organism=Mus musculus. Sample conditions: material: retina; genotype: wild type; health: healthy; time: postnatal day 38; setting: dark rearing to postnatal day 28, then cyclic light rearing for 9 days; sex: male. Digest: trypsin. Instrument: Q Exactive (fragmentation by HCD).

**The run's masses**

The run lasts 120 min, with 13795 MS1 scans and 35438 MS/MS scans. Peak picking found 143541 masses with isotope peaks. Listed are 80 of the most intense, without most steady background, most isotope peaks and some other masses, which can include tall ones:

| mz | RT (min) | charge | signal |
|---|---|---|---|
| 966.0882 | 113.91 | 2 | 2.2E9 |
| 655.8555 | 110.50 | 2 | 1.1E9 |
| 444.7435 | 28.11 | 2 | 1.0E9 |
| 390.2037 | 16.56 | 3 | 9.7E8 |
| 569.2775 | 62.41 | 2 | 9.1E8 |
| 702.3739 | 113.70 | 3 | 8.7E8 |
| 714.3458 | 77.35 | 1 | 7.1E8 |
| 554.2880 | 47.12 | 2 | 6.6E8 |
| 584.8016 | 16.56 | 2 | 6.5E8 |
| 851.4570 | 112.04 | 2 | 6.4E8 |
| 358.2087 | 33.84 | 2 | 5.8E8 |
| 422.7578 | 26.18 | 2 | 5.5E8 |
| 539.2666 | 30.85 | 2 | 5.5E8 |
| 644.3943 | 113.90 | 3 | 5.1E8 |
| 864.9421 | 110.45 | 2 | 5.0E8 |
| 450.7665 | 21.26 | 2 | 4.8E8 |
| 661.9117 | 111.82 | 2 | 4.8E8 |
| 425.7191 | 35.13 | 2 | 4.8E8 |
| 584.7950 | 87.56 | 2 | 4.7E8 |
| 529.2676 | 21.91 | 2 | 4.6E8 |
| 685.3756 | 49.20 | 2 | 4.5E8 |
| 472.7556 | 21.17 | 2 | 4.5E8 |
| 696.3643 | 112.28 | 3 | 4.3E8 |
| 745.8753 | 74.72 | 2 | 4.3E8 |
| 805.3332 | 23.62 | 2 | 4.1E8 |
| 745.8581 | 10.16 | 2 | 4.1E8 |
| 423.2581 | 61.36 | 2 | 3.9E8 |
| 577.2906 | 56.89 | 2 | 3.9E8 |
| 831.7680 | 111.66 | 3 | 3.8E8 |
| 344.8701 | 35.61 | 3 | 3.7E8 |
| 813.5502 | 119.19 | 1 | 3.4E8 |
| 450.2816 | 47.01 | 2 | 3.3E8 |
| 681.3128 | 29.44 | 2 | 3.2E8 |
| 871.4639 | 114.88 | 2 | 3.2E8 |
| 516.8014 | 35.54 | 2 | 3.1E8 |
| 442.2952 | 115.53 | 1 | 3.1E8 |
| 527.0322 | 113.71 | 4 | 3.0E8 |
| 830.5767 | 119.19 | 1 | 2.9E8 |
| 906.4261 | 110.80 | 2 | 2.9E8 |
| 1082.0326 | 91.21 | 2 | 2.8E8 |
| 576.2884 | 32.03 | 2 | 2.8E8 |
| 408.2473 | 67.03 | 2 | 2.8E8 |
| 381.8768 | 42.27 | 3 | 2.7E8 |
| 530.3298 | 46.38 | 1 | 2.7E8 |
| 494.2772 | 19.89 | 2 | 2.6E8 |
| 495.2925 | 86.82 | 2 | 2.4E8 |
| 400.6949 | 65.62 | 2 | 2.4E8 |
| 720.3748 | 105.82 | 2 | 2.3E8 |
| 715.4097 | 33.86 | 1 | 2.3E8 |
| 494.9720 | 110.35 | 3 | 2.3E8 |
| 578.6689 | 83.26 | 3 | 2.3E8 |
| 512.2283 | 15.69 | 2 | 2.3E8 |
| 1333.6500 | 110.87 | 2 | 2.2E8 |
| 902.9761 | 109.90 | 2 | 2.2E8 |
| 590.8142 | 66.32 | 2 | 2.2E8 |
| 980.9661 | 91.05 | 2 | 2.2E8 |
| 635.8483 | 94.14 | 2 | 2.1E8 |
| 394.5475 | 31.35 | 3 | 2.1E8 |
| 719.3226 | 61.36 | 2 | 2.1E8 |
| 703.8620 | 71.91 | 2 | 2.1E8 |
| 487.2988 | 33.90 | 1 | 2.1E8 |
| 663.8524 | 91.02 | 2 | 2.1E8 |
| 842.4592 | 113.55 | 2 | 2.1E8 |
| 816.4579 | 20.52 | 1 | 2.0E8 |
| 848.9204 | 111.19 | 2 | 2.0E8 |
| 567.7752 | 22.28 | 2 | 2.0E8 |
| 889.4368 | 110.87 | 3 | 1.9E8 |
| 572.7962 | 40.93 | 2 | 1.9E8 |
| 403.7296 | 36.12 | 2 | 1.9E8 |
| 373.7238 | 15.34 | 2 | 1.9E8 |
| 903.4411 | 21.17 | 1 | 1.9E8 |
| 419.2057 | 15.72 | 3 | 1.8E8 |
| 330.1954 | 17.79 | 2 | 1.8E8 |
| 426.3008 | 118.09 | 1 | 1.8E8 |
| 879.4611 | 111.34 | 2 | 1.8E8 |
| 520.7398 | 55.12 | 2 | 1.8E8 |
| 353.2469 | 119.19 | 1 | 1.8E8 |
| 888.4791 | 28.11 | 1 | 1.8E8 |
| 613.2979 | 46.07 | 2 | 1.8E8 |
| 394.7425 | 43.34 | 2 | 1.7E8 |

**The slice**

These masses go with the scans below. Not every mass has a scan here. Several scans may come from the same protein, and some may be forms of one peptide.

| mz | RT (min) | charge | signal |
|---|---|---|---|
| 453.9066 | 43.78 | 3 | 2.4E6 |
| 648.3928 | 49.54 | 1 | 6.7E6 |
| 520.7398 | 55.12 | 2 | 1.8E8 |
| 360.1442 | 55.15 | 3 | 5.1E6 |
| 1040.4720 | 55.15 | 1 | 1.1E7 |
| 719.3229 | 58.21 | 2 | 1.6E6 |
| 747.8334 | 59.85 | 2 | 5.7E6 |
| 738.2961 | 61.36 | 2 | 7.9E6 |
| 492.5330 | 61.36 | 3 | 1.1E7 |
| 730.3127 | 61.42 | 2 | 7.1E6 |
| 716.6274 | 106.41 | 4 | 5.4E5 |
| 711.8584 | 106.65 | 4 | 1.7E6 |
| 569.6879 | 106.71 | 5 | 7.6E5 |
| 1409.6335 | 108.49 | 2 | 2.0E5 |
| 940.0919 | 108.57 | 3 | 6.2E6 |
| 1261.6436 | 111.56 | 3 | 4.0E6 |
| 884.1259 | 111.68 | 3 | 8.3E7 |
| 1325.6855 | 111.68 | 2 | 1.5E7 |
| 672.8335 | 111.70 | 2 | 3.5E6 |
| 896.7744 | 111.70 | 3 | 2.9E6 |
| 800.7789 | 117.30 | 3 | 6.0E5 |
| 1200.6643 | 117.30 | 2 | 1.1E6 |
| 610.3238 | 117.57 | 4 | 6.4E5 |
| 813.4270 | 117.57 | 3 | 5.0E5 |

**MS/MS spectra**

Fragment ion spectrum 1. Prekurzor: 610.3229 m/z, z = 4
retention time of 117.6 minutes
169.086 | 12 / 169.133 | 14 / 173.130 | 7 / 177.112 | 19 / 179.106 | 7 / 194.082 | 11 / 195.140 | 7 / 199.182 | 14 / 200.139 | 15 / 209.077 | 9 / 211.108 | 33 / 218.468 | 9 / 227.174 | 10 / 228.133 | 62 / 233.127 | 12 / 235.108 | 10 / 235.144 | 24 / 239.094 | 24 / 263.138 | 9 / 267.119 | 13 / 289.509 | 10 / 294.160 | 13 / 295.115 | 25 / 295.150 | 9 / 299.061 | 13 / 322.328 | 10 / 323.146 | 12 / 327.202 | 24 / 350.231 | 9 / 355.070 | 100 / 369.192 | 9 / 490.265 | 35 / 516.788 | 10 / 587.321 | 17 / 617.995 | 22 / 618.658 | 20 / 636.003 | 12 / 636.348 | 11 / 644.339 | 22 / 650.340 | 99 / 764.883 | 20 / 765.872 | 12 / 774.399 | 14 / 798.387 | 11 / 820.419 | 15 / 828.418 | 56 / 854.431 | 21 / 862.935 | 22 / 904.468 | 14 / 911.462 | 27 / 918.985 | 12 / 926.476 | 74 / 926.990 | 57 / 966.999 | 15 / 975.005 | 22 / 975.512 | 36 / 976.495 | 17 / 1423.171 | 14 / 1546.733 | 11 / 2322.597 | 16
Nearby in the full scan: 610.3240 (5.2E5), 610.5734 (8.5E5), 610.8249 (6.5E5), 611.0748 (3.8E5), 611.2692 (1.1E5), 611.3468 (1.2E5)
Sequence: VQVYPPVGAMSVLTQLQESLLK and a calcium ion in place of two protons (+37.947 Da), position not fixed by the fragments
ID confidence: about even, 40%
Explained peaks:
200.14	a(2)
211.11	b(2)-17
228.13	b(2)
327.20	b(3)
490.27	b(4)
587.32	b(5)
828.42	y(15)^2
926.48	y(17)^2
975.01	y(18)^2
975.51	y(18)^2 isotope

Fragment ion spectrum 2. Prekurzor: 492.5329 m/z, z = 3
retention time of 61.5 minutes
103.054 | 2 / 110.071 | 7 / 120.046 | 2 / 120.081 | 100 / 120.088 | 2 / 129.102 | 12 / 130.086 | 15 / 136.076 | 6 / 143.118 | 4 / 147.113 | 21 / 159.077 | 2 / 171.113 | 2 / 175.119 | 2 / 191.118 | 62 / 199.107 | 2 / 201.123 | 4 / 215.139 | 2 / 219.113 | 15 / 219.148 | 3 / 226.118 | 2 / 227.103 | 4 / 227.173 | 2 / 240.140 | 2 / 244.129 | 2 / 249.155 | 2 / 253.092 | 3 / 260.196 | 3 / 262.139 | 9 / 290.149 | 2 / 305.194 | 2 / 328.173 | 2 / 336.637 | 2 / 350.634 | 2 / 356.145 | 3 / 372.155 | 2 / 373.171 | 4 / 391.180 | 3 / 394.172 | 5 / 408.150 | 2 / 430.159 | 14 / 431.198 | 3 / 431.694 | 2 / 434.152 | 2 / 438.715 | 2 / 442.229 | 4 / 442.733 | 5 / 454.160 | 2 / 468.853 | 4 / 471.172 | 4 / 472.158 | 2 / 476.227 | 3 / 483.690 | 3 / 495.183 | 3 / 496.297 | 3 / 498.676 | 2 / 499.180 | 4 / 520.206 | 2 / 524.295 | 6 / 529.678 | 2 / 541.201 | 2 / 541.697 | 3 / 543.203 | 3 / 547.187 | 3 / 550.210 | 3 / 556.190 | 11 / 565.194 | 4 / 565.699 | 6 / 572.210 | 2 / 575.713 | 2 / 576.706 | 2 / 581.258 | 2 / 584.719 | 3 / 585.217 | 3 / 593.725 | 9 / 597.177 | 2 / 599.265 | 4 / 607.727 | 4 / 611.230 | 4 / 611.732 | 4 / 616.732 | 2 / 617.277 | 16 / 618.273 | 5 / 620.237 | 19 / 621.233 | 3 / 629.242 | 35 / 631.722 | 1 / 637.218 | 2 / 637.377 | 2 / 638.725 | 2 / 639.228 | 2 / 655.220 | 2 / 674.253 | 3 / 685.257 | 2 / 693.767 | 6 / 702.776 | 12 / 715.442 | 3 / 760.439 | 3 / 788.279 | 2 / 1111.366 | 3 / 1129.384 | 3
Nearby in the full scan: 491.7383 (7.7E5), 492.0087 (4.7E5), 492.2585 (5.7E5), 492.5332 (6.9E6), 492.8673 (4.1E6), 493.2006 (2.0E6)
Sequence: AFASDITDPEEDK with a calcium ion in place of two protons (+37.947 Da) (unlocalised)
ID confidence: highly likely, 90%
Explained peaks:
120.08	Imm-F
129.10	y(1)-18
130.09	y(1)-17
147.11	y(1)
159.08	int AS
191.12	a(2)
199.11	int PE-28
215.14	int IT
219.11	b(2)
227.10	int PE
244.13	y(2)-18
262.14	y(2)
290.15	b(3)
356.15	int PEE
373.17	y(3)-18
391.18	y(3)
468.85	y(12)^3
471.17	int DPEE
541.20	y(9)-18^2
541.70	y(9)-17^2
550.21	y(9)^2
584.72	y(10)-18^2
585.22	y(10)-18^2 isotope
593.73	y(10)^2
599.27	y(5)-18
617.28	y(5)
620.24	y(11)-18^2
629.24	y(11)^2
693.77	y(12)-18^2
702.78	y(12)^2

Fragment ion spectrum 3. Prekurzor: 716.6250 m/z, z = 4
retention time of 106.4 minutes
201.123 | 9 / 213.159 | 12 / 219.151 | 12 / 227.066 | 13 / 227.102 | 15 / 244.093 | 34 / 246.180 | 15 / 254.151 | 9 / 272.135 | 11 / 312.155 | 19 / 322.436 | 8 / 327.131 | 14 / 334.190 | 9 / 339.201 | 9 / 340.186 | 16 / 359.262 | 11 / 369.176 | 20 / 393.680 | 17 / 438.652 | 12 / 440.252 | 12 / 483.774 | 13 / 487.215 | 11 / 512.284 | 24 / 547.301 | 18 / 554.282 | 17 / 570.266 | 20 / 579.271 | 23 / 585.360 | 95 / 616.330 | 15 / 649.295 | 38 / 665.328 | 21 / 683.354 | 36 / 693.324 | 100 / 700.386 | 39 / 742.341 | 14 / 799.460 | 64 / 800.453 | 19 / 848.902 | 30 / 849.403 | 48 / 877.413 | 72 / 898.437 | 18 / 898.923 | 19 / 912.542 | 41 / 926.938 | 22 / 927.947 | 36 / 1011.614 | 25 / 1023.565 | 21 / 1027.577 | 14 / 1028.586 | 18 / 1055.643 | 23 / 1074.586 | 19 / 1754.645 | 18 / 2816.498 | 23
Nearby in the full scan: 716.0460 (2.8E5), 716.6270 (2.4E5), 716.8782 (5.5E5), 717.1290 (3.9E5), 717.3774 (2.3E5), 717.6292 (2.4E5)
Sequence: RDYVDH[+57.0215]VSQVEPVDGVVLVDPELVK
ID confidence: less likely, 35%
Explained peaks:
213.16	int VL
227.10	int EP
246.18	y(2)
272.14	b(2)
312.16	int PVD
340.19	int PEL
359.26	y(3)
369.18	int PVDG
570.27	b(9)-18^2
579.27	b(9)^2
585.36	y(5)
649.30	b(5)
683.35	y(6)-17
693.32	b(11)^2
700.39	y(6)
799.46	y(7)
848.90	b(14)^2
849.40	b(14)^2 isotope
877.41	b(15)^2
912.54	y(8)
926.94	b(16)^2
1011.61	y(9)

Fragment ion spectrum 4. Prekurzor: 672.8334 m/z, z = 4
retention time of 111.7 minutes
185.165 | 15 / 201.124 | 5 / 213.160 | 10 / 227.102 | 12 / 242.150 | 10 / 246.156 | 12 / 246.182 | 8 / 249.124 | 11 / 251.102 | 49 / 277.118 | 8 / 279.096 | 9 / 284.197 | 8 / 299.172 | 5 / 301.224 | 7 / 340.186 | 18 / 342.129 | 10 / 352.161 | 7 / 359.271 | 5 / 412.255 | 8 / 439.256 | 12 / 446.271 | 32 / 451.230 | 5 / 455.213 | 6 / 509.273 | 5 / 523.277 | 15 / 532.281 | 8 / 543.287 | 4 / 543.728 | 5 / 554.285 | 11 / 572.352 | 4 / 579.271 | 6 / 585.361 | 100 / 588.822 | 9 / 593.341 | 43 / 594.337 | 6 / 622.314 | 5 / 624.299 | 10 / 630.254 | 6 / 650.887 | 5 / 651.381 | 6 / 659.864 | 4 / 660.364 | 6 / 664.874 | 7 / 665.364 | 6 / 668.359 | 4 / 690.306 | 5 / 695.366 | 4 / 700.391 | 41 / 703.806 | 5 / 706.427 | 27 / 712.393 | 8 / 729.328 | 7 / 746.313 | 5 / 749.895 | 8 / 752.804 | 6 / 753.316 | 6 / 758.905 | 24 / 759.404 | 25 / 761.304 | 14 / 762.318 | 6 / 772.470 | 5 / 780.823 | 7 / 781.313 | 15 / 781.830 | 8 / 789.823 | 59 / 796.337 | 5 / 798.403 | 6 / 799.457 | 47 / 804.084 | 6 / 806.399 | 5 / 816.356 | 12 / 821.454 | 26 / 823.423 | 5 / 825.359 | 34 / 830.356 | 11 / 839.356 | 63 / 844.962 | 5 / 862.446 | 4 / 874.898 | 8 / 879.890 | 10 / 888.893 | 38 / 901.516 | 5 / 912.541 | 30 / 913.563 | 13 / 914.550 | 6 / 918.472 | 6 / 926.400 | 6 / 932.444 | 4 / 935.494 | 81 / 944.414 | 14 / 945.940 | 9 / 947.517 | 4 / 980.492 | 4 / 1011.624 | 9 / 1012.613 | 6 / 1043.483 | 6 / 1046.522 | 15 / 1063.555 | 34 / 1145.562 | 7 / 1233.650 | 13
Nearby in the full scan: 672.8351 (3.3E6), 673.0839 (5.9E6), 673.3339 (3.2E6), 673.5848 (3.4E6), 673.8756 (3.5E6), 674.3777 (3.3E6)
Sequence: DYVDHVSQVEPVDGVVLVDPELVK and a calcium ion in place of two protons (+37.947 Da), position not fixed by the fragments
ID confidence: highly likely, 90%
Explained peaks:
185.17	int VL-28
213.16	int VL
227.10	int EP
246.18	y(2)
251.10	a(2)
279.10	b(2)
340.19	int PEL
342.13	int DPE
352.16	int VDH
359.27	y(3)
439.26	int PELV
451.23	int VDHV
455.21	int DPEL
585.36	y(5)
630.25	b(5)
700.39	y(6)
729.33	b(6)
749.90	y(14)-18^2
752.80	b(13)-17^2
758.91	y(14)^2
759.40	y(14)^2 isotope
761.30	b(13)^2
780.82	b(14)-18^2
781.31	b(14)-17^2
789.82	b(14)^2
799.46	y(7)
804.08	y(22)^3
816.36	b(7)
823.42	y(15)^2
830.36	b(15)-18^2
839.36	b(15)^2
879.89	b(16)-18^2
888.89	b(16)^2
912.54	y(8)
926.40	b(8)-18
944.41	b(8)
980.49	y(18)^2
1011.62	y(9)
1043.48	b(9)

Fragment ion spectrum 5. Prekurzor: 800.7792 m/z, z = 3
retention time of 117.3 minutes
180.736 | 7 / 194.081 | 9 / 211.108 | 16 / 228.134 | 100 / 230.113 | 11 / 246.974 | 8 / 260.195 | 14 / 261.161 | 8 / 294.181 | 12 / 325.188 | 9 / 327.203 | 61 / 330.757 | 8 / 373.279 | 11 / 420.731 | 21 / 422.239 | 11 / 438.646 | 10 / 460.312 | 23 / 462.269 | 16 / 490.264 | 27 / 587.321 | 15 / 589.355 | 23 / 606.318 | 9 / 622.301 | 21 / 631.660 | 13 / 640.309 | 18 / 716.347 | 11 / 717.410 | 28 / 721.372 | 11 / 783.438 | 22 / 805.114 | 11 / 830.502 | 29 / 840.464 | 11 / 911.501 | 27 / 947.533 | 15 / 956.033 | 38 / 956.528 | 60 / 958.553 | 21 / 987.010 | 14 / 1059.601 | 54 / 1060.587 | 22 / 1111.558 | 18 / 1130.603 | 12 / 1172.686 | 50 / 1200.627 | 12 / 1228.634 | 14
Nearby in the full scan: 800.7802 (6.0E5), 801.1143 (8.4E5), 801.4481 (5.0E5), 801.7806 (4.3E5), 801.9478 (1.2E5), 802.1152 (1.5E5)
Sequence: VQVYPPVGAMSVLTQLQESLLK
ID confidence: almost certain, 99%
Explained peaks:
211.11	b(2)-17
228.13	b(2)
230.11	int TQ
260.20	y(2)
294.18	int PPV
325.19	int PVGA
327.20	b(3)
373.28	y(3)
422.24	int PPVGA
460.31	y(4)
462.27	a(4)
490.26	b(4)
587.32	b(5)
589.36	y(5)
717.41	y(6)
783.44	b(7)
830.50	y(7)
840.46	b(8)
911.50	b(9)
956.03	y(18)^2
956.53	y(18)^2 isotope
958.55	y(8)
1059.60	y(9)
1111.56	b(11)-18
1172.69	y(10)
1228.63	b(12)

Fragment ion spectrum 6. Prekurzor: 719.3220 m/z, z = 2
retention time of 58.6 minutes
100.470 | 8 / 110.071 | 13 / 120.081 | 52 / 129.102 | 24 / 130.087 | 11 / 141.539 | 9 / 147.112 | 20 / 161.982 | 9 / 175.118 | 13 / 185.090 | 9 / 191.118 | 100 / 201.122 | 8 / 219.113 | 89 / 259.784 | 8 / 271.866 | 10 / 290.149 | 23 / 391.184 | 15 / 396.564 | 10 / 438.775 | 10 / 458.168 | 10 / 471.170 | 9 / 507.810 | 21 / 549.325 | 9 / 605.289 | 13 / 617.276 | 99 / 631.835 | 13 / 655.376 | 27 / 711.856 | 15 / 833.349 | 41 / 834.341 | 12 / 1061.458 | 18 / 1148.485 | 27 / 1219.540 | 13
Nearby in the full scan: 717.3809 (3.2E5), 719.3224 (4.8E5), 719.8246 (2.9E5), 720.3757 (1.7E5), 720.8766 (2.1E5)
Against scan 2, this peptide measures about 37.95 Da lighter. Shared peaks include scan 2's b(2), b(3), y(1), y(3) and y(5).
Sequence: AFASDITDPEEDK
ID confidence: almost certain, 99%
Explained peaks:
120.08	Imm-F
129.10	y(1)-18
130.09	y(1)-17
147.11	y(1)
191.12	a(2)
219.11	b(2)
290.15	b(3)
391.18	y(3)
471.17	int DPEE
605.29	b(6)
617.28	y(5)
833.35	y(7)
1061.46	y(9)
1148.49	y(10)
1219.54	y(11)

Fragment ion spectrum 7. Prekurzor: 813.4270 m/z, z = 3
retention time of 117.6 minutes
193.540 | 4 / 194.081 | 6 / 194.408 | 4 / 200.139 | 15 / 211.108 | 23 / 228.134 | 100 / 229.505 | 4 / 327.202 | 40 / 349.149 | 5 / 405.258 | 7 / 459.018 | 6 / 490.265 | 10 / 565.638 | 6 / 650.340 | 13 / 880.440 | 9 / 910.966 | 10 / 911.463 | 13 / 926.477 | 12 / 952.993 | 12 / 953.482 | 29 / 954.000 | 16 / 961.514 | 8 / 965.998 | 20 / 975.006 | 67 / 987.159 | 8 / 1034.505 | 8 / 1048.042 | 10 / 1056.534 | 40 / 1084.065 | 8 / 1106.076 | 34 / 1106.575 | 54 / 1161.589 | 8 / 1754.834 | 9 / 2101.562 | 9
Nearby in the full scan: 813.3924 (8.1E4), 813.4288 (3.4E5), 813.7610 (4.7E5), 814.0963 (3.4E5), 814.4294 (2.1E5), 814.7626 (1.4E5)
Sequence: VQVYPPVGAMSVLTQLQESLLK with a calcium ion in place of two protons (+37.947 Da) (unlocalised)
ID confidence: about even, 40%
Explained peaks:
200.14	a(2)
211.11	b(2)-17
228.13	b(2)
327.20	b(3)
490.27	b(4)
926.48	y(17)^2
966.00	y(18)-18^2
975.01	y(18)^2
1056.53	y(19)^2
1106.08	y(20)^2
1106.58	y(20)^2 isotope
1161.59	y(21)-17^2

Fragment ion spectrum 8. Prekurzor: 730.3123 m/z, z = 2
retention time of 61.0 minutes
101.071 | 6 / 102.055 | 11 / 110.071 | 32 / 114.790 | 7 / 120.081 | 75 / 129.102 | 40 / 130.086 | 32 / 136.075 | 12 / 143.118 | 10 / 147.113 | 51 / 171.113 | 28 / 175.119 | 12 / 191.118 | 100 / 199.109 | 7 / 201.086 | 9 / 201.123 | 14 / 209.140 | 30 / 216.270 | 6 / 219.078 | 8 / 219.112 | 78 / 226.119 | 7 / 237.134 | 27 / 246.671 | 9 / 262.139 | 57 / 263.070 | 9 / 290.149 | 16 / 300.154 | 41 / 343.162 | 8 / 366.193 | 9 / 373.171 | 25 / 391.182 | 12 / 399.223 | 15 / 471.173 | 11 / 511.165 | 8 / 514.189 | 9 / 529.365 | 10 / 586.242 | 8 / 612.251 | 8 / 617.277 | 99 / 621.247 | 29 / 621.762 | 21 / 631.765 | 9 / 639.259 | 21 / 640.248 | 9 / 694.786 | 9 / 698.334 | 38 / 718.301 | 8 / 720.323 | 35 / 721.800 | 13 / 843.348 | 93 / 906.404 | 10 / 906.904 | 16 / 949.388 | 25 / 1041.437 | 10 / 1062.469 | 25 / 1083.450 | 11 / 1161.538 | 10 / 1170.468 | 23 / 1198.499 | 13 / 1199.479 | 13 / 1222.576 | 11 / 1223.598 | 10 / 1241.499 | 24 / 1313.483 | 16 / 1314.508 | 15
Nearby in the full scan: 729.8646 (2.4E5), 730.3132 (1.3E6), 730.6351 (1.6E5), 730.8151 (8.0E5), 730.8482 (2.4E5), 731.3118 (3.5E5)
Against scan 6, this peptide measures about 21.98 Da heavier. Shared peaks include that scan's b(2), b(3), y(1), y(3) and y(5). Moved by the same mass: that scan's y(9) to 1083.45, y(10) to 1170.47, y(11) to 1241.50.
Sequence: AFASDITDPEEDK + a sodium ion in place of a proton (+21.982 Da) (site open)
ID confidence: highly likely, 90%
Explained peaks:
102.06	Imm-E
120.08	Imm-F
129.10	y(1)-18
130.09	y(1)-17
147.11	y(1)
191.12	a(2)
219.11	b(2)
262.14	y(2)
290.15	b(3)
373.17	y(3)-18
391.18	y(3)
471.17	int DPEE
514.19	b(5)
612.25	y(11)-18^2
617.28	y(5)
694.79	y(12)^2
721.80	precursor-17^2
843.35	b(8)
1083.45	y(9)
1170.47	y(10)
1198.50	b(11)
1241.50	y(11)

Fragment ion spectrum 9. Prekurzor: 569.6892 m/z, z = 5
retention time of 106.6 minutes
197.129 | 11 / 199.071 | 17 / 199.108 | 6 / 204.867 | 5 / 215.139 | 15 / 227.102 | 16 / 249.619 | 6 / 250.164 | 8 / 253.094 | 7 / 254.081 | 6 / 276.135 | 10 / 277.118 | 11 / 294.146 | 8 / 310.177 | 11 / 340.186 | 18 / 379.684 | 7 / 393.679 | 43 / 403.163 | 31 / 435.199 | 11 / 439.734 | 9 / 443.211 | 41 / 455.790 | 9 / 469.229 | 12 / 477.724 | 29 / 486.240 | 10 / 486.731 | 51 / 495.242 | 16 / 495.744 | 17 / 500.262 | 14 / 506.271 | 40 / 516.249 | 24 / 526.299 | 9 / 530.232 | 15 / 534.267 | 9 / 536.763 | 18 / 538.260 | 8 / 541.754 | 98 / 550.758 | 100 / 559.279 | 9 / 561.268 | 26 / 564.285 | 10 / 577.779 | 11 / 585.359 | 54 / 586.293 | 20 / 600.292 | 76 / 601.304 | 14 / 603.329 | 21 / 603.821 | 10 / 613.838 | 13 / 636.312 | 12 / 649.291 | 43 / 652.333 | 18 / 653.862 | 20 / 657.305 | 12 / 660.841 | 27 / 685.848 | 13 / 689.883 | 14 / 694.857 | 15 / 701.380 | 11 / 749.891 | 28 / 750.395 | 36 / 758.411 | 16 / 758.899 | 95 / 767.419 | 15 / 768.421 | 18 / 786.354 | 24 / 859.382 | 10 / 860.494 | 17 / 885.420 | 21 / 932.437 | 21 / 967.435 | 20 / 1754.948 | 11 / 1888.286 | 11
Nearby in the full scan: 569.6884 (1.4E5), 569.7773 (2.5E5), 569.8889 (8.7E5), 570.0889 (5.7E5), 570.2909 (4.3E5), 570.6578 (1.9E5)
Relative to scan 4, the neutral mass is about 156.11 Da heavier. The peaks in common include scan 4's y(5) and y(14)^2. Shifted by that mass: that scan's b(2) to 435.20 (b(3) here), b(5) to 786.35 (b(6) here), b(6) to 885.42 (b(7) here).
Sequence: RDYVDHVSQVEPVDGVVLVDPELVK and a potassium ion in place of a proton (+37.956 Da), position not fixed by the fragments
ID confidence: highly likely, 90%
Explained peaks:
197.13	int PV
199.11	int EP-28
227.10	int EP
253.09	int DH
340.19	int PEL
393.68	b(6)^2
435.20	b(3)
443.21	b(7)^2
477.72	b(8)-18^2
486.73	b(8)^2
506.27	a(4)
516.25	b(4)-18
534.27	b(4)
541.75	b(9)-18^2
550.76	b(9)^2
585.36	y(5)
600.29	b(10)^2
603.33	y(11)^2
649.29	b(5)
652.33	y(12)-17^2
660.84	y(12)^2
701.38	y(13)-18^2
749.89	y(14)-18^2
750.40	y(14)-17^2
758.90	y(14)^2
786.35	b(6)
885.42	b(7)

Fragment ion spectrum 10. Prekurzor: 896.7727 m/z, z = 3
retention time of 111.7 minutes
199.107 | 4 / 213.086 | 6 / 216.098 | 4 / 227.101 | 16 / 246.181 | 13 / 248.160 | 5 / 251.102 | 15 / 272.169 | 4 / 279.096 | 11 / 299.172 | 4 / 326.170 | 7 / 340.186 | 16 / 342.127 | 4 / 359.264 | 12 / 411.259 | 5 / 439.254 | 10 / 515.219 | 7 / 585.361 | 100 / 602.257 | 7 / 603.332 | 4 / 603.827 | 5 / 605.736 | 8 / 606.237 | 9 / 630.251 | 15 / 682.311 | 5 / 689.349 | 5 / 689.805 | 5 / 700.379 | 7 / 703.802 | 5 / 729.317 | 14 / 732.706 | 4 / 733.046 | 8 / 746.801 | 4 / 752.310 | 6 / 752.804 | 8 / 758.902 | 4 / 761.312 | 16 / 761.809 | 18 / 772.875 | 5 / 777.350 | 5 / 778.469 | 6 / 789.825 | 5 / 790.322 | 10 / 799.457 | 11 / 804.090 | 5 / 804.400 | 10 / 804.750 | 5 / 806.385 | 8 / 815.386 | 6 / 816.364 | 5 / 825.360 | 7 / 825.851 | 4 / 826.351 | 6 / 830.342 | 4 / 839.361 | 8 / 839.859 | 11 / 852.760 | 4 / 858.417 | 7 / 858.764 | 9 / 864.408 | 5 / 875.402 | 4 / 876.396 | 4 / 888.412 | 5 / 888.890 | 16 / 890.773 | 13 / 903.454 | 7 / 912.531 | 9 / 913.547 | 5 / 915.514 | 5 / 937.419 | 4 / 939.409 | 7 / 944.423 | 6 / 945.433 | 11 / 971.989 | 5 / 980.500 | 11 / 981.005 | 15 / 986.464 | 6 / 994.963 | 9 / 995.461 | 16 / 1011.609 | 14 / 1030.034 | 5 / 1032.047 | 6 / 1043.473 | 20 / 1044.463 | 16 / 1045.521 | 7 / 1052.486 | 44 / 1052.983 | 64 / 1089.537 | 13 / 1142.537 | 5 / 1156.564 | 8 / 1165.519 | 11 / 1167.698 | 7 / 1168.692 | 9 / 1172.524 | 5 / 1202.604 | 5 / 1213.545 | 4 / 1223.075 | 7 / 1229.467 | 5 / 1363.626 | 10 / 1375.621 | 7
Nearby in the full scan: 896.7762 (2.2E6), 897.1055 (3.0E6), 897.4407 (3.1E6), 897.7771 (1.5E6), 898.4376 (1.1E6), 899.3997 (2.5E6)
Same neutral mass as scan 4, in a different charge state and at about the same time. A modification may sit on another residue here, which would move the fragments between the two sites. Shared peaks include that scan's y(2), y(3), y(5), y(6), y(7), y(8), y(9) and y(18)^2.
Sequence: DYVDHVSQVEPVDGVVLVDPELVK, carrying a calcium ion in place of two protons (+37.947 Da) at an undetermined site
ID confidence: highly likely, 90%
Explained peaks:
199.11	int PE-28
213.09	int DP
216.10	int SQ
227.10	int PE
246.18	y(2)
251.10	a(2)
279.10	b(2)
340.19	int PEL
342.13	int DPE
359.26	y(3)
439.25	int PELV
585.36	y(5)
602.26	a(5)
605.74	b(10)^2
606.24	b(10)^2 isotope
630.25	b(5)
700.38	y(6)
703.80	b(12)^2
729.32	b(6)
752.31	b(13)-18^2
752.80	b(13)-17^2
761.31	b(13)^2
761.81	b(13)^2 isotope
789.83	b(14)^2
790.32	b(14)^2 isotope
799.46	y(7)
816.36	b(7)
830.34	b(15)-18^2
839.36	b(15)^2
839.86	b(15)^2 isotope
888.89	b(16)^2
890.77	precursor-18^3
912.53	y(8)
944.42	b(8)
945.43	b(17)^2
971.99	y(18)-17^2
980.50	y(18)^2
981.01	y(18)^2 isotope
986.46	b(18)-17^2
994.96	b(18)^2
995.46	b(18)^2 isotope
1011.61	y(9)
1030.03	y(19)^2
1043.47	b(9)
1052.49	b(19)^2
1052.98	b(19)^2 isotope
1165.52	b(21)^2
1167.70	y(11)
1168.69	y(11) isotope
1213.55	b(22)-17^2

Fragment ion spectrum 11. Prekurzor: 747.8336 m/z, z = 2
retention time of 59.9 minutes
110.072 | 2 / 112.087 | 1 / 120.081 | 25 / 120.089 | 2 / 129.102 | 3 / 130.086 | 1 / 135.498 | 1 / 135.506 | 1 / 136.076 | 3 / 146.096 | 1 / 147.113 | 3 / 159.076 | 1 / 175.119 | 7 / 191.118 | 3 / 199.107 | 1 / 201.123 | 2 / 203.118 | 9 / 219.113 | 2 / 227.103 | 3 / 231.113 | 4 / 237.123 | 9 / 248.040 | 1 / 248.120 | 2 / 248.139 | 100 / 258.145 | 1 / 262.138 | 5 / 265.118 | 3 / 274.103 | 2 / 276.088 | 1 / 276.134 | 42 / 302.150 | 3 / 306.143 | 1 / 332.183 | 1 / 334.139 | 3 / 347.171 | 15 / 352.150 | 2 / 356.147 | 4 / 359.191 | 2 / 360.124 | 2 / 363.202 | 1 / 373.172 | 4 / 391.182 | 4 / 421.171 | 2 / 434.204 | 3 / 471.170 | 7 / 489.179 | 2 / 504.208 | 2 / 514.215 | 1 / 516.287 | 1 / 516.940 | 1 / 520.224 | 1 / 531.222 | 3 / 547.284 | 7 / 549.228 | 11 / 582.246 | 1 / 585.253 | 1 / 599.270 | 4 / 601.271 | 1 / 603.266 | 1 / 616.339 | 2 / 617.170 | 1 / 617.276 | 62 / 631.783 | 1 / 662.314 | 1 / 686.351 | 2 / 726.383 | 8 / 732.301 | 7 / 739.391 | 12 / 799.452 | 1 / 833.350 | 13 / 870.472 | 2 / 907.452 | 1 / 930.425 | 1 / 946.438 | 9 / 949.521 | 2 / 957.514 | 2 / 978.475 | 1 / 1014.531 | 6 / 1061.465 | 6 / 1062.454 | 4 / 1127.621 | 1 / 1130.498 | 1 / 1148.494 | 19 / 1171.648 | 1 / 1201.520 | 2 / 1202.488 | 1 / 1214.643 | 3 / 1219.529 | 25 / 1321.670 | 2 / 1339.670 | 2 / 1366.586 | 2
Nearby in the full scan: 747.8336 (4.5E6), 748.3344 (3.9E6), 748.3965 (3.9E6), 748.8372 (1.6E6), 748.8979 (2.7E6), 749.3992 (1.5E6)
Compared with scan 6, this peptide measures about 57.02 Da heavier. Recurring here: that scan's y(1), y(3), y(5), y(7), y(9), y(10) and y(11). Moved by the same mass: scan 6's b(2) to 276.13, b(3) to 347.17, b(6) to 662.31.
Sequence: [+57.0215]-AFASDITDPEEDK
ID confidence: more likely than not, 70%
Explained peaks:
120.08	Imm-F
129.10	y(1)-18
130.09	y(1)-17
147.11	y(1)
159.08	int AS
191.12	int FA-28
199.11	int PE-28
219.11	int FA
227.10	int PE
248.14	a(2)
262.14	y(2)
274.10	int ASD
276.13	b(2)
306.14	int FAS
347.17	b(3)
356.15	int PEE
373.17	y(3)-18
391.18	y(3)
421.17	int FASD
434.20	b(4)
471.17	int DPEE
520.22	y(4)
531.22	b(5)-18
549.23	b(5)
599.27	y(5)-18
617.28	y(5)
662.31	b(6)
732.30	y(6)
833.35	y(7)
946.44	y(8)
1061.47	y(9)
1148.49	y(10)
1201.52	y(11)-18
1219.53	y(11)

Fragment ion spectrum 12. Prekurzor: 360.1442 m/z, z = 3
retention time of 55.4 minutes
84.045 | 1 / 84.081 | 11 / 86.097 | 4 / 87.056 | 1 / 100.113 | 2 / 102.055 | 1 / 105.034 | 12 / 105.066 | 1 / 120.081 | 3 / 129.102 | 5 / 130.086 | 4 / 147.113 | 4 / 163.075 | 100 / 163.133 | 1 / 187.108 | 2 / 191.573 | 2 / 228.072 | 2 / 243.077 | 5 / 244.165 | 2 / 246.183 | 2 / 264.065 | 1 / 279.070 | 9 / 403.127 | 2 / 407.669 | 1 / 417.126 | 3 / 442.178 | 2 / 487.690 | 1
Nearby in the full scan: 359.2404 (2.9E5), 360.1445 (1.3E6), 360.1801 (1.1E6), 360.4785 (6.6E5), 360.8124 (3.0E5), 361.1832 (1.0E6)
Sequence: SC[+57.0215]GVDFEVK, carrying a calcium ion in place of two protons (+37.947 Da) at an undetermined site
ID confidence: about even, 40%
Explained peaks:
84.05	Imm-E-18
84.08	Imm-K-17
102.06	Imm-E
120.08	Imm-F
129.10	y(1)-18
130.09	y(1)-17
147.11	y(1)
246.18	y(2)
407.67	y(7)-17^2
487.69	y(8)-17^2

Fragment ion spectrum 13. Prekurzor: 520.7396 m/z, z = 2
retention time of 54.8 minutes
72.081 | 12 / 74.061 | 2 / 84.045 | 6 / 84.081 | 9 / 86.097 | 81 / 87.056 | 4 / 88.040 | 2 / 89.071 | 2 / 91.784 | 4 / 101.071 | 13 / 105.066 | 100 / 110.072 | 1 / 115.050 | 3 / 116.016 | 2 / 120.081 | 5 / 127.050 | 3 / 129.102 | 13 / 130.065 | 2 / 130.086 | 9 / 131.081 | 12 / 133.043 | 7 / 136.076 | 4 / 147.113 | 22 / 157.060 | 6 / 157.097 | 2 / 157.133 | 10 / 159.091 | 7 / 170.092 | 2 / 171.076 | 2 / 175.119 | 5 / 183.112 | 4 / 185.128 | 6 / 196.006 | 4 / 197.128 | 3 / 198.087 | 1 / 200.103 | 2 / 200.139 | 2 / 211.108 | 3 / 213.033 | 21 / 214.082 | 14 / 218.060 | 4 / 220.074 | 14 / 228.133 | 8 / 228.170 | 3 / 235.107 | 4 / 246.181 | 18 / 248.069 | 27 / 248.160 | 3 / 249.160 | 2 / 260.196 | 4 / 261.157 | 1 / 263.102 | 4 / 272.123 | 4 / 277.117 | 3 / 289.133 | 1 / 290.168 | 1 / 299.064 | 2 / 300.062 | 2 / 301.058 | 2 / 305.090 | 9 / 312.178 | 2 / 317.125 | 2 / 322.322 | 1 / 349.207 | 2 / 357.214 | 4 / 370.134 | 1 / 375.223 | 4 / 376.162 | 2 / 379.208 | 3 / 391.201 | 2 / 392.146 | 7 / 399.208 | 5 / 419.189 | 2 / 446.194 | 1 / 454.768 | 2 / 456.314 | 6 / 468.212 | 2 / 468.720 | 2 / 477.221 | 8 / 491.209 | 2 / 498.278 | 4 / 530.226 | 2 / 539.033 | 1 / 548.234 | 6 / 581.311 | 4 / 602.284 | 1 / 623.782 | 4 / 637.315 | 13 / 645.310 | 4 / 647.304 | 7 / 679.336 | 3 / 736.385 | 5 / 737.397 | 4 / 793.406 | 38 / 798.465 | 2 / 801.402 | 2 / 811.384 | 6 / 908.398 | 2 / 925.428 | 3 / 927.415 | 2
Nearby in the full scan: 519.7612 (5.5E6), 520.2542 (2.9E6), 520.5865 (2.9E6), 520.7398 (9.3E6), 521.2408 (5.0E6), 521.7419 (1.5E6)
Sequence: SC[+57.0215]GVDFEVK
ID confidence: almost certain, 99%
Explained peaks:
72.08	Imm-V
84.05	Imm-E-18
84.08	Imm-K-17
88.04	Imm-D
120.08	Imm-F
129.10	y(1)-18
130.09	y(1)-17
133.04	Imm-C(cam)
147.11	y(1)
220.07	a(2)
228.17	y(2)-18
246.18	y(2)
248.07	b(2)
272.12	int GVD
305.09	b(3)
317.13	int C[+57.0215]GV
357.21	y(3)-18
375.22	y(3)
392.15	int DFE
419.19	int GVDF
468.21	y(8)-18^2
477.22	y(8)^2
491.21	int VDFE
637.32	y(5)
736.39	y(6)
793.41	y(7)

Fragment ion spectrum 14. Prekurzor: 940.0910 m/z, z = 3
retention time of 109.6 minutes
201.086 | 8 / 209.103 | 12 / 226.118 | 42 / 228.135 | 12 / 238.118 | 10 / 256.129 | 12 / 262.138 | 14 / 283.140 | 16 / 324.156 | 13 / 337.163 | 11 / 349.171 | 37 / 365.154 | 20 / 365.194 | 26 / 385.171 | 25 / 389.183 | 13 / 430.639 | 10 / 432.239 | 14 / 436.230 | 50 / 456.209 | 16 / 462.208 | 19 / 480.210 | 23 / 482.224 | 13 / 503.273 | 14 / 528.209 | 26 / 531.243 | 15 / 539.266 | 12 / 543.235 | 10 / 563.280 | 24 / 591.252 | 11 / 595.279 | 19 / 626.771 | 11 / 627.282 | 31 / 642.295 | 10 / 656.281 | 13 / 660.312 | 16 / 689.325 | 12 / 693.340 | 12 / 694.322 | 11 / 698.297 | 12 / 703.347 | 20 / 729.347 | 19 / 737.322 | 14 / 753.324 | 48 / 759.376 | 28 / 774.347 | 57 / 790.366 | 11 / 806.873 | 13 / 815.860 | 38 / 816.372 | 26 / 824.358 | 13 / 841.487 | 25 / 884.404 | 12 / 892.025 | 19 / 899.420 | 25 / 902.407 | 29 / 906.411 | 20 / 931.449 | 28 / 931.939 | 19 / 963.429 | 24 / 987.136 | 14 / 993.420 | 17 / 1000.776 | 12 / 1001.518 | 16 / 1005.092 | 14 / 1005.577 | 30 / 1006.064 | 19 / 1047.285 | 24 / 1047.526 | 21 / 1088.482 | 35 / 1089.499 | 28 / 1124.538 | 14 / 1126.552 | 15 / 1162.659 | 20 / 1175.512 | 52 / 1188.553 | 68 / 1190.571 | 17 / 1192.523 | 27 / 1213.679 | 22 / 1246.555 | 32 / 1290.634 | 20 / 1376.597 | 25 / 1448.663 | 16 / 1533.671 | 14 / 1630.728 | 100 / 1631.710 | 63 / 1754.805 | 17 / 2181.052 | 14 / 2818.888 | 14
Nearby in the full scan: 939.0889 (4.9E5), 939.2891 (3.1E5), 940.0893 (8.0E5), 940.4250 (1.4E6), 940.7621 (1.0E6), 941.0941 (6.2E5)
Sequence: VQHAPPEM[+15.9949]GPQPSAEASWQFFMSDK
ID confidence: highly likely, 95%
Explained peaks:
228.14	b(2)
238.12	int PSA-18
256.13	int PSA
262.14	y(2)
283.14	int GPQ
324.16	int PPE
337.16	int QHA
349.17	y(3)
365.19	b(3)
385.17	int PSAE
436.23	b(4)
456.21	int PSAEA
462.21	y(4)-18
480.21	y(4)
482.22	b(9)^2
528.21	int PPEM[+15.9949]G
627.28	y(5)
759.38	b(7)
774.35	y(6)
806.87	y(14)-18^2
815.86	y(14)^2
884.40	y(7)-18
902.41	y(7)
906.41	b(8)
963.43	b(9)
1088.48	y(8)
1175.51	y(9)
1188.55	b(11)
1246.56	y(10)
1533.67	y(13)
1630.73	y(14)

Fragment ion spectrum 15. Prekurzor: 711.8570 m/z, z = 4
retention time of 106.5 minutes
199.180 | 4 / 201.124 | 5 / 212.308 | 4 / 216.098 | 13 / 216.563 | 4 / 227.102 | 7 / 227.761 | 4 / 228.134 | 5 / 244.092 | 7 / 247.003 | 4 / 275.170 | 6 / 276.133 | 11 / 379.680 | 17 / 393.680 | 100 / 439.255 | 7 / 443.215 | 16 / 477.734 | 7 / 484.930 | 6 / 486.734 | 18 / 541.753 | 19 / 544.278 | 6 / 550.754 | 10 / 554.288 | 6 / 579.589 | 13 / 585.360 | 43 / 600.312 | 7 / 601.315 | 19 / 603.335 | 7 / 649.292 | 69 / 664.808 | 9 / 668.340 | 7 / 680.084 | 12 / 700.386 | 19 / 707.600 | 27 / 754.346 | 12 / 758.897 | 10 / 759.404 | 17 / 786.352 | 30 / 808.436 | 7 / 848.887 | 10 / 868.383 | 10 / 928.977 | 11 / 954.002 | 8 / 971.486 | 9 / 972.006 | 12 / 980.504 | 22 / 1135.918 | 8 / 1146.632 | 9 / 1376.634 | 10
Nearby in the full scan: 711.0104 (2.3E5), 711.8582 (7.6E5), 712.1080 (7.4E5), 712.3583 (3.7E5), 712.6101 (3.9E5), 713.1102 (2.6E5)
Sequence: RDYVDHVSQVEPVDGVVLVDPELVK plus a calcium ion in place of two protons (+37.947 Da), site not determined
ID confidence: about even, 40%
Explained peaks:
216.10	int SQ
227.10	int EP
228.13	int QV
393.68	b(6)^2
439.26	int PELV
443.22	b(7)^2
477.73	b(8)-18^2
486.73	b(8)^2
541.75	b(9)-18^2
550.75	b(9)^2
585.36	y(5)
603.34	y(11)^2
649.29	b(5)
664.81	b(11)^2
707.60	precursor-17^4
758.90	y(14)^2
759.40	y(14)^2 isotope
786.35	b(6)
848.89	b(15)^2
868.38	b(7)-17
971.49	y(18)-18^2
972.01	y(18)-17^2
980.50	y(18)^2

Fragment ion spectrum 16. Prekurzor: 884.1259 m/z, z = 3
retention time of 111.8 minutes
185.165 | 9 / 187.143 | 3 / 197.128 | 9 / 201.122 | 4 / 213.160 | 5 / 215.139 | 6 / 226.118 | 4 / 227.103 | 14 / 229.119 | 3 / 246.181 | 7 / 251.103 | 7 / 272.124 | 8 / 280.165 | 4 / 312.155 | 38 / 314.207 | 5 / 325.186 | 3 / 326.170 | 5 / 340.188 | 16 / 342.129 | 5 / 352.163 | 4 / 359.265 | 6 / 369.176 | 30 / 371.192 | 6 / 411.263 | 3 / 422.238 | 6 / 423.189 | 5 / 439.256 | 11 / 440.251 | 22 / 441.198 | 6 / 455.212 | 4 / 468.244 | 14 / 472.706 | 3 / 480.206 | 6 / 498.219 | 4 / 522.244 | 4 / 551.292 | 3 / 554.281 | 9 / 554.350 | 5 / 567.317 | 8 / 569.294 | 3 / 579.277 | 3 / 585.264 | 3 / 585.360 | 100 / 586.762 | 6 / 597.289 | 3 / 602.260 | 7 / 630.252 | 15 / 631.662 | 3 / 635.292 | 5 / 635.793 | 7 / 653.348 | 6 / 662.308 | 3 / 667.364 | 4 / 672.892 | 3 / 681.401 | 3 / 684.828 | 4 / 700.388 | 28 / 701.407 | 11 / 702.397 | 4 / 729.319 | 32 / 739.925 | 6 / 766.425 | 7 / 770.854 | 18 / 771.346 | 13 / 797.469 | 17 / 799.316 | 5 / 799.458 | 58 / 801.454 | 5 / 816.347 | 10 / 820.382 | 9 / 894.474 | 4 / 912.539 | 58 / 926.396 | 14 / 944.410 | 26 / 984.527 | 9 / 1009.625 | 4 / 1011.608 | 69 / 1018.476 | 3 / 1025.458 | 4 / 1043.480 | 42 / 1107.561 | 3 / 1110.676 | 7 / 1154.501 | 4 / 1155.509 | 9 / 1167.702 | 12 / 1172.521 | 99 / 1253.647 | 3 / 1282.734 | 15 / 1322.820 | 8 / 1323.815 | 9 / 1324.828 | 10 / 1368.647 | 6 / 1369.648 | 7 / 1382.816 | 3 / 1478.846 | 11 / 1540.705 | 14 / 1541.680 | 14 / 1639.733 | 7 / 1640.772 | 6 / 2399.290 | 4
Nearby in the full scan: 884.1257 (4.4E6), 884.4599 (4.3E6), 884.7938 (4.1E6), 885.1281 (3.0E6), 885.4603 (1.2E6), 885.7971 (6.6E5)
Relative to scan 10, the neutral mass is about 37.94 Da lighter. The peaks in common include that scan's y(2), y(3), y(5), y(6), y(7), y(8), y(9) and y(11). Shifted by that mass, divided by the ion's charge: that scan's b(10)^2 to 586.76, b(12)^2 to 684.83, b(14)^2 to 770.85, b(15)^2 to 820.38.
Sequence: DYVDHVSQVEPVDGVVLVDPELVK
ID confidence: almost certain, 99%
Explained peaks:
185.17	int VL-28
197.13	int PV
201.12	int VE-28
213.16	int VL
227.10	int EP
229.12	int VE
246.18	y(2)
251.10	a(2)
272.12	int VDG
312.16	int PVD
326.17	int VEP
340.19	int PEL
342.13	int DPE
352.16	int VDH
359.27	y(3)
369.18	int PVDG
371.19	int VDGV
439.26	int PELV
441.20	int EPVD
455.21	int DPEL
468.24	int PVDGV
472.71	b(8)^2
522.24	b(9)^2
567.32	int PVDGVV
585.36	y(5)
586.76	b(10)^2
602.26	a(5)
630.25	b(5)
635.29	b(11)^2
635.79	b(11)^2 isotope
684.83	b(12)^2
700.39	y(6)
729.32	b(6)
739.93	y(14)^2
770.85	b(14)^2
799.46	y(7)
816.35	b(7)
820.38	b(15)^2
912.54	y(8)
926.40	b(8)-18
944.41	b(8)
1011.61	y(9)
1025.46	b(9)-18
1043.48	b(9)
1110.68	y(10)
1154.50	b(10)-18
1167.70	y(11)
1172.52	b(10)
1282.73	y(12)
1368.65	b(12)
1369.65	b(12) isotope
1478.85	y(14)
1540.71	b(14)

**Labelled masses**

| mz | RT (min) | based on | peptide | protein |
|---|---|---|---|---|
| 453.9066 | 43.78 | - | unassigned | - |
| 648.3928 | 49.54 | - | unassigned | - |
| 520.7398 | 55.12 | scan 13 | SC[+57.0215]GVDFEVK | Sag |
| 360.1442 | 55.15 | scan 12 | SC[+57.0215]GVDFEVK, carrying a calcium ion in place of two protons (+37.947 Da) at an undetermined site (only a guess) | Sag, if the peptide is right |
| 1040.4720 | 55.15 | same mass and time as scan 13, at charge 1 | SC[+57.0215]GVDFEVK | Sag |
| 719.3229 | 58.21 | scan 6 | AFASDITDPEEDK | Sag |
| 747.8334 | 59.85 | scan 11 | [+57.0215]-AFASDITDPEEDK (uncertain) | Sag, if the peptide is right |
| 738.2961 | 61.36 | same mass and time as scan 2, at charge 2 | AFASDITDPEEDK, carrying a calcium ion in place of two protons (+37.947 Da) at an undetermined site | Sag |
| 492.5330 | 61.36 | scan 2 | AFASDITDPEEDK plus a calcium ion in place of two protons (+37.947 Da), site not determined | Sag |
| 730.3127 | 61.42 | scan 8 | AFASDITDPEEDK plus a sodium ion in place of a proton (+21.982 Da), site not determined | Sag |
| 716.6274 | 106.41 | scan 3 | RDYVDH[+57.0215]VSQVEPVDGVVLVDPELVK (only a guess) | Sag, if the peptide is right |
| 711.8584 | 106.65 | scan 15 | RDYVDHVSQVEPVDGVVLVDPELVK plus a calcium ion in place of two protons (+37.947 Da), site not determined (only a guess) | Sag, if the peptide is right |
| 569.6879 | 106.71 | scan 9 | RDYVDHVSQVEPVDGVVLVDPELVK plus a potassium ion in place of a proton (+37.956 Da), site not determined | Sag |
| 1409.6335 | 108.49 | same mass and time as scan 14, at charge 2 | VQHAPPEM[+15.9949]GPQPSAEASWQFFMSDK | Sag |
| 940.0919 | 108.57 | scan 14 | VQHAPPEM[+15.9949]GPQPSAEASWQFFMSDK | Sag |
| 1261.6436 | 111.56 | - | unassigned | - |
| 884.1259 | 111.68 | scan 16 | DYVDHVSQVEPVDGVVLVDPELVK | Sag |
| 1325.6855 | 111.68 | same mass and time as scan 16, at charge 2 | DYVDHVSQVEPVDGVVLVDPELVK | Sag |
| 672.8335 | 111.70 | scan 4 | DYVDHVSQVEPVDGVVLVDPELVK + a calcium ion in place of two protons (+37.947 Da) (site open) | Sag |
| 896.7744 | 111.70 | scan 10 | DYVDHVSQVEPVDGVVLVDPELVK + a calcium ion in place of two protons (+37.947 Da) (site open) | Sag |
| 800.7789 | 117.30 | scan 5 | VQVYPPVGAMSVLTQLQESLLK | Sag |
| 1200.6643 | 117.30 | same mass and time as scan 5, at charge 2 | VQVYPPVGAMSVLTQLQESLLK | Sag |
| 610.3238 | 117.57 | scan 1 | VQVYPPVGAMSVLTQLQESLLK + a calcium ion in place of two protons (+37.947 Da) (site open) (only a guess) | Sag, if the peptide is right |
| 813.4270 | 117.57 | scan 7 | VQVYPPVGAMSVLTQLQESLLK and a calcium ion in place of two protons (+37.947 Da), position not fixed by the fragments (only a guess) | Sag, if the peptide is right |

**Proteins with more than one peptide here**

- Scans 2, 4, 5, 6, 8, 9, 10, 13, 14 and 16: 6 peptides of S-arrestin (Sag, P20443). These scans cover residues 30-54, 89-110, 143-164 and 178-202 of its 403 residues. Scans 1, 3, 7, 11, 12 and 15 may belong here too.